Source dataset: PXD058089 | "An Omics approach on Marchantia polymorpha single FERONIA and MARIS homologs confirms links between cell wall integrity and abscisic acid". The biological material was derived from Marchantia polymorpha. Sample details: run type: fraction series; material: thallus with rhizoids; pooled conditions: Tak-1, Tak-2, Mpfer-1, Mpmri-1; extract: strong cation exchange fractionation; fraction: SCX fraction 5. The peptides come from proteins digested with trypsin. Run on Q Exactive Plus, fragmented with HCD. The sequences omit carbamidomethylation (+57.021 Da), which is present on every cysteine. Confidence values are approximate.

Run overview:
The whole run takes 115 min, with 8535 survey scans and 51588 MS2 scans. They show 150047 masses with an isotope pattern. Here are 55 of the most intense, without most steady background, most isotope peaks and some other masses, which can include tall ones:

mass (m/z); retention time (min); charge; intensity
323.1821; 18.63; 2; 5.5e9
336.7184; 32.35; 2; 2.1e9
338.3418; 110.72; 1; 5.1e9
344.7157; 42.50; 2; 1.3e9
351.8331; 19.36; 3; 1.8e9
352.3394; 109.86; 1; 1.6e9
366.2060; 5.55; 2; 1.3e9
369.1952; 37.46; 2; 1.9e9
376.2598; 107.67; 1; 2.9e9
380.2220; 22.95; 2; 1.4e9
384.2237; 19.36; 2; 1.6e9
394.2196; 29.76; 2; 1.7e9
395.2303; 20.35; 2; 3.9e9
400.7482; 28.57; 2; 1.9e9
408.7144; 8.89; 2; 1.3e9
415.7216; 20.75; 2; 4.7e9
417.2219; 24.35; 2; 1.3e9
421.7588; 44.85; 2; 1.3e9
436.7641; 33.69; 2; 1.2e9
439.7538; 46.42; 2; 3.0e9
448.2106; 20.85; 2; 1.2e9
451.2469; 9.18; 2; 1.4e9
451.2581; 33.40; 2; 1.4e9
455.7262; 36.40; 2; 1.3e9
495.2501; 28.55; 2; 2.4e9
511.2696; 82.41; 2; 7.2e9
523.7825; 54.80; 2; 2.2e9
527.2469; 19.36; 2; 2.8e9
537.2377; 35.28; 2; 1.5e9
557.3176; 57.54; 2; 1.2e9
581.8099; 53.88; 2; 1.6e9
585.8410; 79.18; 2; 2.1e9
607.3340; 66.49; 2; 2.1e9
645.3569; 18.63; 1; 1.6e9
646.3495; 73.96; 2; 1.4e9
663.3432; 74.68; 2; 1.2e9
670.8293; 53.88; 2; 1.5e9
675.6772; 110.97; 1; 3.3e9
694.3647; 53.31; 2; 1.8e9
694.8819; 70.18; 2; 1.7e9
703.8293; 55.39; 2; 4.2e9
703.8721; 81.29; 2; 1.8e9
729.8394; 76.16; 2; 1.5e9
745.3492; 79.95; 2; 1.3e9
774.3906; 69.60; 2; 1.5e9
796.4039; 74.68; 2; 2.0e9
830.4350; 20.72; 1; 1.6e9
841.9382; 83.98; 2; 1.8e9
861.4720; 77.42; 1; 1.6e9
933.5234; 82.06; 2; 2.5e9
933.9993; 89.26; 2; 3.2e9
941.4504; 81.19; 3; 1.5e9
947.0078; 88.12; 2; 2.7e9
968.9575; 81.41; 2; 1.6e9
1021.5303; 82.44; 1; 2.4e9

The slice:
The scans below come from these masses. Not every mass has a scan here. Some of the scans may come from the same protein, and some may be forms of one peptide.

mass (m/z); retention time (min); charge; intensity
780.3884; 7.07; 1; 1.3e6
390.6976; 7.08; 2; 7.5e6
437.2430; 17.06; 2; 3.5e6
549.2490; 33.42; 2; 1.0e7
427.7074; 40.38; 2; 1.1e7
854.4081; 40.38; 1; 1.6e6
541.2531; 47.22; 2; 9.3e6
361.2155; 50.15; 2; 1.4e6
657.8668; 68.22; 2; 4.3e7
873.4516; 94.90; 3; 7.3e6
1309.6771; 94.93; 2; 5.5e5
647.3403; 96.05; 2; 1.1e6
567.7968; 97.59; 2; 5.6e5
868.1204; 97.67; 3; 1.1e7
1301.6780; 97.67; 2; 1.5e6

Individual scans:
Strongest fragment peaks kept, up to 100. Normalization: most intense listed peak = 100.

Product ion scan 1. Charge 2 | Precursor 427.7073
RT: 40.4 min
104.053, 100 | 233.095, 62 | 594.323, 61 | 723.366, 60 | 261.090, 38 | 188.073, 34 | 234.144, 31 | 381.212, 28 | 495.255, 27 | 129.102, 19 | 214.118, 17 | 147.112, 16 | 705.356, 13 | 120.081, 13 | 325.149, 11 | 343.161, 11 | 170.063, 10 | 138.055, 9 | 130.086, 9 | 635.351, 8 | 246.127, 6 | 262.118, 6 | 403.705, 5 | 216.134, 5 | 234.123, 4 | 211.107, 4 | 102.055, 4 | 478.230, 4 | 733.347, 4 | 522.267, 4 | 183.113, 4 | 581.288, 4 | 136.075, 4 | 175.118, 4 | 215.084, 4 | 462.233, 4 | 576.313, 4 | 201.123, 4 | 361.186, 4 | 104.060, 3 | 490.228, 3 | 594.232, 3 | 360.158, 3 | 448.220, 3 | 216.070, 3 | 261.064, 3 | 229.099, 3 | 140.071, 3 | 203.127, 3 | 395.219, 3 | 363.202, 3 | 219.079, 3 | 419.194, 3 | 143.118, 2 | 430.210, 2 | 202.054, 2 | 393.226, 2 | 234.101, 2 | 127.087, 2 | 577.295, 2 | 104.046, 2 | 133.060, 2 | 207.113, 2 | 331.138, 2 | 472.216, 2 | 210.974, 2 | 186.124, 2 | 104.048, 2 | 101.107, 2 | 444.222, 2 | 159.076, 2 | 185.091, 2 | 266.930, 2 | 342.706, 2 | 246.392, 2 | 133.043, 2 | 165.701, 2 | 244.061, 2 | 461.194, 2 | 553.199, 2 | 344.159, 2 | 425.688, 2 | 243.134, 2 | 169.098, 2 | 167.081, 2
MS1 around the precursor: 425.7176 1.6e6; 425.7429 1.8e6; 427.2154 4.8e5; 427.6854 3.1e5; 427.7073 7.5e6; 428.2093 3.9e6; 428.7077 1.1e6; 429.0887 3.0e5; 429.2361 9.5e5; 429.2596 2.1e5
Assignment: MEVNFSK [0.99]
Protein: RRM domain-containing protein (AXG93_3040s1210, A0A176W113)
Assignments:
104.053,imm. M
233.095,a2
594.323,y5
723.366,y6
261.090,b2
234.144,y2
381.212,y3
495.255,y4
129.102,y1-H2O
214.118,internal VN
147.112,y1
705.356,y6-H2O
120.081,imm. F
325.149,internal EVN-H2O
343.161,internal EVN
130.086,y1-NH3
262.118,internal NF
216.134,y2-H2O
234.123,internal NF-CO
102.055,imm. E
478.230,y4-NH3
576.313,y5-H2O
361.186,internal VNF
490.228,internal EVNF
360.158,b3
448.220,internal VNFS
363.202,y3-H2O
419.194,p-NH3²⁺
577.295,y5-NH3
186.124,internal VN-CO
101.107,imm. K

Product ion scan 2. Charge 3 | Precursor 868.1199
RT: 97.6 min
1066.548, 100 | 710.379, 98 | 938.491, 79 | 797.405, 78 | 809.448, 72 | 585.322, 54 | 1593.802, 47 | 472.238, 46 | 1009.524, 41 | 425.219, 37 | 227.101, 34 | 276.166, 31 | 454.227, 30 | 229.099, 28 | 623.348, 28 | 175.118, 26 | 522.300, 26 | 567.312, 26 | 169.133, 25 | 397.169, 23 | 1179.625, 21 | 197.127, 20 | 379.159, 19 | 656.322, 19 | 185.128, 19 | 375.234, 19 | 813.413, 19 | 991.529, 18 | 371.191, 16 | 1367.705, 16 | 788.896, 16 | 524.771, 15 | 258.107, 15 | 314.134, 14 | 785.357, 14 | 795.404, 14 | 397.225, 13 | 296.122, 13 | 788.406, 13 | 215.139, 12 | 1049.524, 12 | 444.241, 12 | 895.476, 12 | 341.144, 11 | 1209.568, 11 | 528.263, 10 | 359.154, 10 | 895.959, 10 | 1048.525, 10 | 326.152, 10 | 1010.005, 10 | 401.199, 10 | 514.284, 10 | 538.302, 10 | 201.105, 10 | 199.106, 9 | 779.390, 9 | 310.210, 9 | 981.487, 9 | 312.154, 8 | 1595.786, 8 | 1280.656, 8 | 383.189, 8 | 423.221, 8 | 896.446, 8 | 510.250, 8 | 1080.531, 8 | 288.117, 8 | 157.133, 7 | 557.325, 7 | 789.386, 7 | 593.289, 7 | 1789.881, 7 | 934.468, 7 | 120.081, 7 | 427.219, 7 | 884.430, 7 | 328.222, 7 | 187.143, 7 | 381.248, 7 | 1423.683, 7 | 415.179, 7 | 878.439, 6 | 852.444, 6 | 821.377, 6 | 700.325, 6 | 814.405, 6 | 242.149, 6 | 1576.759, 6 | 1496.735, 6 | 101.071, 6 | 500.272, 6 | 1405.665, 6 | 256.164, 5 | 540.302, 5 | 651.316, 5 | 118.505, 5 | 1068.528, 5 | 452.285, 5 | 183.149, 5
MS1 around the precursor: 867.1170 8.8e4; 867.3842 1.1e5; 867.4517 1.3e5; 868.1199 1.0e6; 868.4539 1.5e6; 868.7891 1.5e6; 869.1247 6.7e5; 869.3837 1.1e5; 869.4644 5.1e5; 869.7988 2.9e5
Assignment: IAADTLPMPVPESTLQEVSTFVTR [0.99]
Protein: glycine--tRNA ligase (MARPO_0186s0003, A0A2R6W1I8)
Assignments:
1066.548,y9
710.379,y6
938.491,y8
797.405,y14²⁺
809.448,y7
585.322,b6
1593.802,y14
472.238,b5
1009.524,b10
425.219,internal PMPV
227.101,internal PE
276.166,y2
454.227,b5-H2O
229.099,internal PM
623.348,y5
175.118,y1
522.300,y4
567.312,b6-H2O
169.133,internal PV-CO
1179.625,y10
197.127,internal PV
656.322,internal PESTLQ
185.128,b2
375.234,y3
813.413,b8
991.529,b10-H2O
371.191,b4
1367.705,y12
788.896,y14-NH3²⁺
524.771,y9-H2O²⁺
258.107,internal QE
314.134,internal PES
795.404,b8-H2O
296.122,internal PES-H2O
788.406,y14-H2O²⁺
215.139,internal TL
1049.524,y9-NH3
444.241,a5
528.263,internal PESTL
359.154,internal AADT
326.152,internal PMP
401.199,internal ADTL
201.105,internal PM-CO
199.106,internal PE-CO
423.221,internal PVPE
510.250,internal PVPES
288.117,internal ADT
157.133,a2
557.325,a6
120.081,imm. F
427.219,internal DTLP
187.143,internal TL-CO
415.179,internal PEST
242.149,internal LQ
101.071,imm. Q
256.164,b3
651.316,internal PMPVPE

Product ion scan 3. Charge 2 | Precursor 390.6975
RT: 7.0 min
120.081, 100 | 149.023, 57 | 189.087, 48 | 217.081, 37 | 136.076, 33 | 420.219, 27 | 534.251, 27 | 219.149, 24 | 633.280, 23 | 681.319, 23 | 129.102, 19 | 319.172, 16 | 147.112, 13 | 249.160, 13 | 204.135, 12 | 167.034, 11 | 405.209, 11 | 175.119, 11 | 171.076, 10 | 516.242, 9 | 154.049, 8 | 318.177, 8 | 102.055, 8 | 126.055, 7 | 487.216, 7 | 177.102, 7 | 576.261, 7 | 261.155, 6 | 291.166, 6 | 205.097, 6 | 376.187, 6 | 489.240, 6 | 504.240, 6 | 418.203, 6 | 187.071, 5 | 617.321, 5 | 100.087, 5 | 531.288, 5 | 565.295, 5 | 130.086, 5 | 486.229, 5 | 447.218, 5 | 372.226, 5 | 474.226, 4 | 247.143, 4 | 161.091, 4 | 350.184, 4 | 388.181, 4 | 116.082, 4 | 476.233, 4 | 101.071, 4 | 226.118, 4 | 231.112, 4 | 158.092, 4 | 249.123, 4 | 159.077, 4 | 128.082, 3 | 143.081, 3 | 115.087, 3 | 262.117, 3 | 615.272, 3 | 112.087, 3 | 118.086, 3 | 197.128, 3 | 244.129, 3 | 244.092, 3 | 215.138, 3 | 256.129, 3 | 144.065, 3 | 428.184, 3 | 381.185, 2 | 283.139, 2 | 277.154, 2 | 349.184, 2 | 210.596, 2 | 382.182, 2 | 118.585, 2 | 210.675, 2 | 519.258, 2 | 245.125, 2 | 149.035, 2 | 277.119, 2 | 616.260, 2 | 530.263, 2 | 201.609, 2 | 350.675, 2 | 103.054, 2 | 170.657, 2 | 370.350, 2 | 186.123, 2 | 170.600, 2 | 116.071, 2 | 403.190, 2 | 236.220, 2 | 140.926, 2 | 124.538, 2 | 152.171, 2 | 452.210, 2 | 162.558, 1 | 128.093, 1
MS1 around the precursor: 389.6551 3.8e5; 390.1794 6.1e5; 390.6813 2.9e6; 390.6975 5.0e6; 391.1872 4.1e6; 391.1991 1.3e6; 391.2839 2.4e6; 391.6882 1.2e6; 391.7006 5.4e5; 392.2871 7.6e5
Assignment: VFESNGK [0.99]
Protein: RRM domain-containing protein (AXG93_3040s1210, A0A176W113)
Assignments:
120.081,imm. F
534.251,y5
219.149,a2
681.319,y6
129.102,y1-H2O
147.112,y1
204.135,y2
405.209,y4
516.242,y5-H2O
318.177,y3
102.055,imm. E
376.187,b3
130.086,y1-NH3
247.143,b2
388.181,y4-NH3
382.182,p-NH3²⁺
186.123,y2-H2O

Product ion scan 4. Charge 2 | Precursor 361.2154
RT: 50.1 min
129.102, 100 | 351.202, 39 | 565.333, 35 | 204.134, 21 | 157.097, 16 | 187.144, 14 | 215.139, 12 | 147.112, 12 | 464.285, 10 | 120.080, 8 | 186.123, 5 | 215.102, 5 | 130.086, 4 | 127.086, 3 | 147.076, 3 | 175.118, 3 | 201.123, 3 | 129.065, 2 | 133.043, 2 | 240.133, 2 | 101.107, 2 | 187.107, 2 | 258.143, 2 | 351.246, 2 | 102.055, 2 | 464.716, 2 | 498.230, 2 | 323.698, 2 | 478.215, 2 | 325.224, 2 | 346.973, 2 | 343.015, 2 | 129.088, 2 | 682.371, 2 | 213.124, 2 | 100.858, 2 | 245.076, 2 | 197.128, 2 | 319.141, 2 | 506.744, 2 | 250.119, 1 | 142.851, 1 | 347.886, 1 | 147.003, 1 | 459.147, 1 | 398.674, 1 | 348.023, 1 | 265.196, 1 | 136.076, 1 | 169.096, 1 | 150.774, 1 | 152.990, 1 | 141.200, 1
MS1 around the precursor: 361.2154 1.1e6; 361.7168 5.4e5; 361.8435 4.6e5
Assignment: GVTLFGK [0.85]
Protein: RRM domain-containing protein (AXG93_3040s1210, A0A176W113)
Assignments:
129.102,a2
351.202,y3
565.333,y5
204.134,y2
157.097,b2
187.144,internal TL-CO
215.139,internal TL
147.112,y1
464.285,y4
120.080,imm. F
186.123,y2-H2O
130.086,y1-NH3
201.123,internal VT
240.133,b3-H2O
101.107,imm. K
187.107,y2-NH3
258.143,b3
323.698,y6-H2O²⁺
197.128,internal TL-H2O

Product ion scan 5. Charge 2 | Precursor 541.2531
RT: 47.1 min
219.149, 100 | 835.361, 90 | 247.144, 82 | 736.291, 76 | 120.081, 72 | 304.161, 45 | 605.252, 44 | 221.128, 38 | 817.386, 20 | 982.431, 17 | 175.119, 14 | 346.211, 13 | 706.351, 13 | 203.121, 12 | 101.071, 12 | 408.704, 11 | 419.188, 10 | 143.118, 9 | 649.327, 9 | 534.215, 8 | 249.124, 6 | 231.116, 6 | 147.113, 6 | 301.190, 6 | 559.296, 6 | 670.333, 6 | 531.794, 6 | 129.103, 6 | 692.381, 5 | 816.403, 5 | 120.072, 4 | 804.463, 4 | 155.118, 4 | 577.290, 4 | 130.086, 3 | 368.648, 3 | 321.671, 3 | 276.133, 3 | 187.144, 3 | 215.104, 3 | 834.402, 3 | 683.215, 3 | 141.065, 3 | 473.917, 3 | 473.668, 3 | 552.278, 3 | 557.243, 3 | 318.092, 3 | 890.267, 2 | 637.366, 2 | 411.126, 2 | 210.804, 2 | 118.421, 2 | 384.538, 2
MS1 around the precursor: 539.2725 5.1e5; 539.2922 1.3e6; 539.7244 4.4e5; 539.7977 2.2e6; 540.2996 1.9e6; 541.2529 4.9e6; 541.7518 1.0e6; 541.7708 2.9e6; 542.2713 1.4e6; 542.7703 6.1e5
Assignment: VFVMADDER [0.99]
Protein: glycine--tRNA ligase (MARPO_0186s0003, A0A2R6W1I8)
Assignments:
219.149,a2
835.361,y7
247.144,b2
736.291,y6
120.081,imm. F
304.161,y2
605.252,y5
982.431,y8
175.119,y1
346.211,b3
203.121,internal VM-CO
419.188,y3
534.215,y4
231.116,internal VM
368.648,y6²⁺

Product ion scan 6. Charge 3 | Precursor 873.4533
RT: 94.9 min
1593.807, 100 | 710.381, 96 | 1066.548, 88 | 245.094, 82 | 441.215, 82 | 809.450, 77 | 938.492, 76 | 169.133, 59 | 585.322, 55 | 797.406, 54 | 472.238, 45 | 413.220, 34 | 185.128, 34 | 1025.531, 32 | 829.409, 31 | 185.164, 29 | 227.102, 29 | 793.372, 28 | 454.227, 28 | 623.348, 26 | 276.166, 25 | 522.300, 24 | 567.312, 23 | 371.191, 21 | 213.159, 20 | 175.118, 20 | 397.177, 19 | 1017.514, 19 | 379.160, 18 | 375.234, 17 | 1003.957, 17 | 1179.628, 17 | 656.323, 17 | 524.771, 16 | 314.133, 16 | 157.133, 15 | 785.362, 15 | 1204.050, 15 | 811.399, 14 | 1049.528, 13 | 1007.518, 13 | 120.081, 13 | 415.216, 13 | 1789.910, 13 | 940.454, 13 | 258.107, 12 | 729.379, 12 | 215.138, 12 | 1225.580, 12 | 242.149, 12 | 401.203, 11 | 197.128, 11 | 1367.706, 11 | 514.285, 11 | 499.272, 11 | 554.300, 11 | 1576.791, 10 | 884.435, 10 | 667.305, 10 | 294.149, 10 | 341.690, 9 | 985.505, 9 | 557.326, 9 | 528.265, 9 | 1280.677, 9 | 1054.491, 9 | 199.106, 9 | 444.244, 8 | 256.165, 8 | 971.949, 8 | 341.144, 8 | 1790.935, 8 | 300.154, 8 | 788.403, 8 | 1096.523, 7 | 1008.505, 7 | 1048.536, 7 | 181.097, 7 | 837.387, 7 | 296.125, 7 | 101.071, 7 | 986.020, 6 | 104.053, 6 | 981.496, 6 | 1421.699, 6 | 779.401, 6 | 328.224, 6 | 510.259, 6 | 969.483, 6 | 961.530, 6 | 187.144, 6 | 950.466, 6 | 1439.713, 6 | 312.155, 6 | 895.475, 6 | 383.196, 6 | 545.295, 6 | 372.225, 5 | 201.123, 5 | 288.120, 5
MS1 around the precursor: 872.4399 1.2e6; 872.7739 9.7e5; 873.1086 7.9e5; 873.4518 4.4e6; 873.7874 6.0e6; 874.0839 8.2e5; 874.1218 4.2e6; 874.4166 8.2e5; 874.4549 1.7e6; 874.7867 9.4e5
Compared with scan 2, this peptide measures about 16.00 Da heavier. Shared peaks include scan 2's y6, y7, y8, y9, y10, y12, y14 and y14²⁺. Moved by the same mass: that scan's b8 to 829.409, b10 to 1025.531.
Assignment: IAADTLPM(ox)PVPESTLQEVSTFVTR [0.99]
Protein: glycine--tRNA ligase (MARPO_0186s0003, A0A2R6W1I8)
Assignments:
1593.807,y14
710.381,y6
1066.548,y9
245.094,internal PM(ox)
441.215,internal PM(ox)PV
809.450,y7
938.492,y8
169.133,internal PV-CO
585.322,b6
797.406,y14²⁺
472.238,b5
185.128,b2
1025.531,b10
829.409,b8
227.102,internal PE
454.227,b5-H2O
623.348,y5
276.166,y2
522.300,y4
567.312,b6-H2O
371.191,b4
175.118,y1
1017.514,y18²⁺
375.234,y3
1179.628,y10
656.323,internal PESTLQ
524.771,y9-H2O²⁺
314.133,internal PES
157.133,a2
811.399,b8-H2O
1049.528,y9-NH3
1007.518,b10-H2O
120.081,imm. F
258.107,internal QE
215.138,internal TL
242.149,internal LQ
401.203,internal ADTL
197.128,internal PV
1367.706,y12
1576.791,y14-NH3
667.305,internal PM(ox)PVPE
985.505,y18-CH4SO²⁺
557.326,a6
528.265,internal PESTL
1280.677,y11
199.106,internal PE-CO
444.244,a5
256.165,b3
788.403,y14-H2O²⁺
1008.505,y18-H2O²⁺
1048.536,y9-H2O
296.125,internal PES-H2O
101.071,imm. Q
104.053,imm. M
1421.699,b14-H2O
961.530,b10-CH4SO
187.144,internal TL-CO
1439.713,b14
895.475,y16²⁺
201.123,internal VT
288.120,internal ADT

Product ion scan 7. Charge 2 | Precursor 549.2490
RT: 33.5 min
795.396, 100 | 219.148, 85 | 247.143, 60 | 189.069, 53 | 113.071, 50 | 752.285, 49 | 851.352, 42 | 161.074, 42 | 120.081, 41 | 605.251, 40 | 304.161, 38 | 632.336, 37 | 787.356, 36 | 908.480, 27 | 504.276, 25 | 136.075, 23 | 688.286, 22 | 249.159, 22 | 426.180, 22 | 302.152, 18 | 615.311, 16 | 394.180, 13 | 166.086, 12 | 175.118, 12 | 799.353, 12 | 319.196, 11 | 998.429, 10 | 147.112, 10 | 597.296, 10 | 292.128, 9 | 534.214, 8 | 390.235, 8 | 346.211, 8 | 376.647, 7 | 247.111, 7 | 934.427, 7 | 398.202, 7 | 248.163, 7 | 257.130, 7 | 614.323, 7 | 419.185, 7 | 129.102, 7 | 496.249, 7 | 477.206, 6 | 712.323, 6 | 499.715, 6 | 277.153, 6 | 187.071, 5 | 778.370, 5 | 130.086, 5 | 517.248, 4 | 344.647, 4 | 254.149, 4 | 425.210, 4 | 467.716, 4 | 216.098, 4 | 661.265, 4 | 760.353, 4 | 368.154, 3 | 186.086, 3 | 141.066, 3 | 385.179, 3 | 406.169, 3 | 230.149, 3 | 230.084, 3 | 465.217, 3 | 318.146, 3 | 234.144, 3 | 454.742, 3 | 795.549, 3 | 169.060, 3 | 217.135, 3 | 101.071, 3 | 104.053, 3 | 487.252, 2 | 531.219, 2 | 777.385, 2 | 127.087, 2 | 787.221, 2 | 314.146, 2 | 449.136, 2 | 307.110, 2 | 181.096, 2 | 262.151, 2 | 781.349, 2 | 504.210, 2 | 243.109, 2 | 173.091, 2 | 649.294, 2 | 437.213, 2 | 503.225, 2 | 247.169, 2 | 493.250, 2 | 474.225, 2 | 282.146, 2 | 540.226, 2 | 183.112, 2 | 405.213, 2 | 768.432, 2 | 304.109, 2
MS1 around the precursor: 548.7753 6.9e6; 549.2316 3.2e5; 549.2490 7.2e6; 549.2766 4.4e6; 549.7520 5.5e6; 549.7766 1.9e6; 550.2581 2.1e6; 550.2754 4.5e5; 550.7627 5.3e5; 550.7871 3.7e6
Relative to scan 5, this peptide measures about 15.99 Da heavier. Shared peaks include that scan's b2, b3, y1, y2, y3, y4 and y5. Shifted by that mass, divided by the ion's charge: scan 5's y6 to 752.285, y6²⁺ to 376.647, y7 to 851.352, y8 to 998.429.
Assignment: VFVM(ox)ADDER [0.99]
Protein: glycine--tRNA ligase (MARPO_0186s0003, A0A2R6W1I8)
Assignments:
219.148,a2
247.143,b2
752.285,y6
851.352,y7
120.081,imm. F
605.251,y5
304.161,y2
787.356,y7-CH4SO
688.286,y6-CH4SO
426.180,y7²⁺
615.311,b6-CH4SO
394.180,y7-CH4SO²⁺
175.118,y1
998.429,y8
534.214,y4
346.211,b3
376.647,y6²⁺
934.427,y8-CH4SO
419.185,y3
499.715,y8²⁺
517.248,p-CH4SO²⁺
344.647,y6-CH4SO²⁺
467.716,y8-CH4SO²⁺
465.217,internal FVM(ox)A
318.146,internal VM(ox)A
104.053,imm. M
493.250,b4

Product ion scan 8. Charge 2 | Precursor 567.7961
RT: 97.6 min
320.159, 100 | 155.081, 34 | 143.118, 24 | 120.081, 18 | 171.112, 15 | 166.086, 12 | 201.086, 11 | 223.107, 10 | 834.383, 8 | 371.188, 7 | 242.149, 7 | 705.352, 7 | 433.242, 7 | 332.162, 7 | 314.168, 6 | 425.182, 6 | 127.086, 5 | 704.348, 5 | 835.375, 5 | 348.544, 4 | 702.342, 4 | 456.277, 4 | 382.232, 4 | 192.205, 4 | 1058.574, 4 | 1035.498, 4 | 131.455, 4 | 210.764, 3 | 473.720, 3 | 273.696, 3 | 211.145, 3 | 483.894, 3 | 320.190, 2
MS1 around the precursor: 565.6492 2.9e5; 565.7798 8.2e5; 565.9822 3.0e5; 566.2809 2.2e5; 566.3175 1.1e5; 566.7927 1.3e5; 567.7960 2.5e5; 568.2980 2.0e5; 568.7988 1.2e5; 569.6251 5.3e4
Assignment: GIAELSMLPGF [0.99]
Protein: glycine--tRNA ligase (MARPO_0186s0003, A0A2R6W1I8)
Assignments:
320.159,y3
155.081,internal PG
143.118,a2
120.081,imm. F
171.112,b2
166.086,y1
201.086,internal AE
223.107,y2
371.188,b4
242.149,b3
433.242,y4
332.162,internal LSM
314.168,internal IAE
127.086,internal PG-CO
702.342,b7

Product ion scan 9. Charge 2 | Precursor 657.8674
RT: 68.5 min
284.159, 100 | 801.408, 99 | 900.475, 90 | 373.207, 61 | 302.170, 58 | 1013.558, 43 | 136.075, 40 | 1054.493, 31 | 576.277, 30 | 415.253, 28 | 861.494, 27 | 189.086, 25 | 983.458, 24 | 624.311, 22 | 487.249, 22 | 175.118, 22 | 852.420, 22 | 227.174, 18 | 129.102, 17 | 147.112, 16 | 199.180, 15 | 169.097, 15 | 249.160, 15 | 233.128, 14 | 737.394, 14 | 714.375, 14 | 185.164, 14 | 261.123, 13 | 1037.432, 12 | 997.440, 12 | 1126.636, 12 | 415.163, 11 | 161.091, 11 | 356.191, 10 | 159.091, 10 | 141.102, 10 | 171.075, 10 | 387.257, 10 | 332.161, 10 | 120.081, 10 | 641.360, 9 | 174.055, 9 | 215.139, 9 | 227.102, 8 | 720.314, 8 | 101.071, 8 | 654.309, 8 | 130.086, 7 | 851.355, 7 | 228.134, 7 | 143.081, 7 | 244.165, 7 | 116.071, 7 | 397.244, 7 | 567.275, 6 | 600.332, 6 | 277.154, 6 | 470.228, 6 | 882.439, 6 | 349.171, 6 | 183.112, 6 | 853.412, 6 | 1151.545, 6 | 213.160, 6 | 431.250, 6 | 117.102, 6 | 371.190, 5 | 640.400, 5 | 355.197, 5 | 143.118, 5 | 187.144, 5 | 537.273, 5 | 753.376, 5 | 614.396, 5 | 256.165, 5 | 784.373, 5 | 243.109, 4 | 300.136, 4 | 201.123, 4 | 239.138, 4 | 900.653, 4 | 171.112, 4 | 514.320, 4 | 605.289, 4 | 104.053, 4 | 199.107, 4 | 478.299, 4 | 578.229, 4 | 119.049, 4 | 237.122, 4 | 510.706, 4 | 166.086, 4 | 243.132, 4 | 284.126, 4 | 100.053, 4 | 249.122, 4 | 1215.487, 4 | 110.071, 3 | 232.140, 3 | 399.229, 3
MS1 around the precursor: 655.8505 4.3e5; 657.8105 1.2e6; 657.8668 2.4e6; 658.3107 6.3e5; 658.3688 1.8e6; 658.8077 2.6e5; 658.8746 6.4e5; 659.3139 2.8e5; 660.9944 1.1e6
Assignment: STLLVSNLNPEK [0.99]
Protein: RRM domain-containing protein (AXG93_3040s1210, A0A176W113)
Assignments:
284.159,b3-H2O
801.408,y7
900.475,y8
373.207,y3
302.170,b3
1013.558,y9
415.253,b4
189.086,b2
487.249,y4
227.174,internal LL
129.102,y1-H2O
147.112,y1
199.180,internal LL-CO
714.375,y6
185.164,internal LV-CO
1126.636,y10
161.091,a2
171.075,b2-H2O
387.257,a4
215.139,internal TL
227.102,internal PE
130.086,y1-NH3
228.134,internal NL
397.244,b4-H2O
600.332,y5
470.228,y4-NH3
213.160,internal LV
355.197,y3-H2O
187.144,internal TL-CO
784.373,y7-NH3
514.320,b5
199.107,internal PE-CO

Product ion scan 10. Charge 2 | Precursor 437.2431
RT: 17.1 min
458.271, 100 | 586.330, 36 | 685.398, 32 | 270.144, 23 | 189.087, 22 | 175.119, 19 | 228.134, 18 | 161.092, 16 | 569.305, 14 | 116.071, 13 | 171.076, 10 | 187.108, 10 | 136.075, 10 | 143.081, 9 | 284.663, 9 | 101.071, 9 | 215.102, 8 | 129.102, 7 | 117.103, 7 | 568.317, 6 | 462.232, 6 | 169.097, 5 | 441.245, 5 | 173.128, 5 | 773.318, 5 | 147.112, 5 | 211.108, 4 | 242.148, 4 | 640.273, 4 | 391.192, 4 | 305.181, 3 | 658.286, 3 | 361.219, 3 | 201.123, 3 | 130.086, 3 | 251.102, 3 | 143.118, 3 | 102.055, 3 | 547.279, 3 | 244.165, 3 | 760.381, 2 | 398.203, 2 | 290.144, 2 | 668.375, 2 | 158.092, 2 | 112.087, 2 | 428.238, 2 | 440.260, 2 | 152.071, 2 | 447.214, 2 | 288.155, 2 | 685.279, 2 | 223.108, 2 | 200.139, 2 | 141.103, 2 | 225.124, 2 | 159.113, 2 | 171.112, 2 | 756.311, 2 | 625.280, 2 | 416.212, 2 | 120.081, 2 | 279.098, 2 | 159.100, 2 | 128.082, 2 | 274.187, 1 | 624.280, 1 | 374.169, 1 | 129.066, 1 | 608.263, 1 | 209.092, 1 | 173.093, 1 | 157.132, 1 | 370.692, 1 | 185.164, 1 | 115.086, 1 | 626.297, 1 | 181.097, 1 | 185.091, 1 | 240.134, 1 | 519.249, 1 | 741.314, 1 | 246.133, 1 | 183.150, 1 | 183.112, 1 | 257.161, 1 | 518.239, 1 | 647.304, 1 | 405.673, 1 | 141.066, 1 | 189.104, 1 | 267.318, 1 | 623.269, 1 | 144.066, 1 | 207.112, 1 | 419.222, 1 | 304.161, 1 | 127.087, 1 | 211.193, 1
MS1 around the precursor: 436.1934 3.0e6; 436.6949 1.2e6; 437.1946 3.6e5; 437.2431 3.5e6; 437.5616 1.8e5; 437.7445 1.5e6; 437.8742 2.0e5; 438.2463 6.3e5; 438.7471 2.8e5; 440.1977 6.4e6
Assignment: STVQPSVR [0.99]
Protein: RRM domain-containing protein (AXG93_3040s1210, A0A176W113)
Assignments:
458.271,y4
586.330,y5
685.398,y6
270.144,b3-H2O
189.087,b2
175.119,y1
228.134,internal VQ
161.092,a2
569.305,y5-NH3
171.076,b2-H2O
187.108,internal SV
284.663,y5-H2O²⁺
101.071,imm. Q
568.317,y5-H2O
169.097,internal SV-H2O
441.245,y4-NH3
173.128,internal TV-CO
361.219,y3
201.123,internal TV
398.203,b4-H2O
668.375,y6-NH3
158.092,y1-NH3
112.087,imm. R-NH3
428.238,p-H2O²⁺
440.260,y4-H2O
288.155,b3
200.139,internal VQ-CO
159.113,internal SV-CO
416.212,b4
274.187,y2
185.091,internal PS
183.112,internal TV-H2O
257.161,y2-NH3

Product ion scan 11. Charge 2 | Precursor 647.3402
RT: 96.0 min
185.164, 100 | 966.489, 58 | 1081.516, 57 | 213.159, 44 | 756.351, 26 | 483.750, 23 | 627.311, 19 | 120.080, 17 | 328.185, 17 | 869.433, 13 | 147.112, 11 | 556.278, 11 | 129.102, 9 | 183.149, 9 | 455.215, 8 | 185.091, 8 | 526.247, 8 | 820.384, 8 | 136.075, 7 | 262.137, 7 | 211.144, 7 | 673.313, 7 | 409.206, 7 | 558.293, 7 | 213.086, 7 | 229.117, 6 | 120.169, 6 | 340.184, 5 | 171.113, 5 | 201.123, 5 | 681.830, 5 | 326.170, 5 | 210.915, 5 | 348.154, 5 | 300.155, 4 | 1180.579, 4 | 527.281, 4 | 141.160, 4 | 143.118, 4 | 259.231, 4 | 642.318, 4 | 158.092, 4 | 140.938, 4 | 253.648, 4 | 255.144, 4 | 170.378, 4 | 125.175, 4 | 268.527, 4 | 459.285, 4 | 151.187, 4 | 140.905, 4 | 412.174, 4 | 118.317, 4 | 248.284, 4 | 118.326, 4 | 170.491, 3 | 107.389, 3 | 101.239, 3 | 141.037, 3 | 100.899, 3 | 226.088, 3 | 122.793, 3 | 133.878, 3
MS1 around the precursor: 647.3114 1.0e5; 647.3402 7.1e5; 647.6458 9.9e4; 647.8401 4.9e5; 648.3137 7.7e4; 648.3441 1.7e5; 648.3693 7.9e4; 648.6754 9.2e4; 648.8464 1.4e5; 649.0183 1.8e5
Assignment: LVDPLEAFFDK [0.99]
Protein: glycine--tRNA ligase (MARPO_0186s0003, A0A2R6W1I8)
Assignments:
185.164,a2
966.489,y8
1081.516,y9
213.159,b2
756.351,y6
483.750,y8²⁺
627.311,y5
120.080,imm. F
328.185,b3
869.433,y7
147.112,y1
556.278,y4
129.102,y1-H2O
183.149,internal PL-CO
455.215,internal DPLE
185.091,internal DP-CO
262.137,y2
211.144,internal PL
409.206,y3
558.293,internal PLEAF
213.086,internal DP
340.184,internal PLE
326.170,internal DPL
348.154,internal EAF
1180.579,y10

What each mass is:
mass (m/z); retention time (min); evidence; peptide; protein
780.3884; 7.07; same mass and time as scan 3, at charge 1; VFESNGK; RRM domain-containing protein (A0A176W113)
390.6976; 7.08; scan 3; VFESNGK; RRM domain-containing protein (A0A176W113)
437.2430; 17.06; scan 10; STVQPSVR; RRM domain-containing protein (A0A176W113)
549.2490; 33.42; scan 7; VFVM(ox)ADDER; glycine--tRNA ligase (A0A2R6W1I8)
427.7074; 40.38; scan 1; MEVNFSK; RRM domain-containing protein (A0A176W113)
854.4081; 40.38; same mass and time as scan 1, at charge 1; MEVNFSK; RRM domain-containing protein (A0A176W113)
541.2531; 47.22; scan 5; VFVMADDER; glycine--tRNA ligase (A0A2R6W1I8)
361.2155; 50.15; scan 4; GVTLFGK; RRM domain-containing protein (A0A176W113)
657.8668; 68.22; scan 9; STLLVSNLNPEK; RRM domain-containing protein (A0A176W113)
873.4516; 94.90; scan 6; IAADTLPM(ox)PVPESTLQEVSTFVTR; glycine--tRNA ligase (A0A2R6W1I8)
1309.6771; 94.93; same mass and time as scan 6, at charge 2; IAADTLPM(ox)PVPESTLQEVSTFVTR; glycine--tRNA ligase (A0A2R6W1I8)
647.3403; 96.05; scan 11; LVDPLEAFFDK; glycine--tRNA ligase (A0A2R6W1I8)
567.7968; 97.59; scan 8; GIAELSMLPGF; glycine--tRNA ligase (A0A2R6W1I8)
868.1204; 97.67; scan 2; IAADTLPMPVPESTLQEVSTFVTR; glycine--tRNA ligase (A0A2R6W1I8)
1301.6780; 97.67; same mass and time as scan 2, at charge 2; IAADTLPMPVPESTLQEVSTFVTR; glycine--tRNA ligase (A0A2R6W1I8)

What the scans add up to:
- Scans 1, 3, 4, 9 and 10: 5 peptides of RRM domain-containing protein (AXG93_3040s1210, A0A176W113). These scans cover residues 137-144, 384-395, 443-449, 451-457 and 525-531 of its 571 residues.
- Scans 2, 5, 6, 7, 8 and 11: 4 peptides of glycine--tRNA ligase (MARPO_0186s0003, A0A2R6W1I8). These scans cover residues 933-956, 1067-1086 and 1104-1114 of its 1114 residues.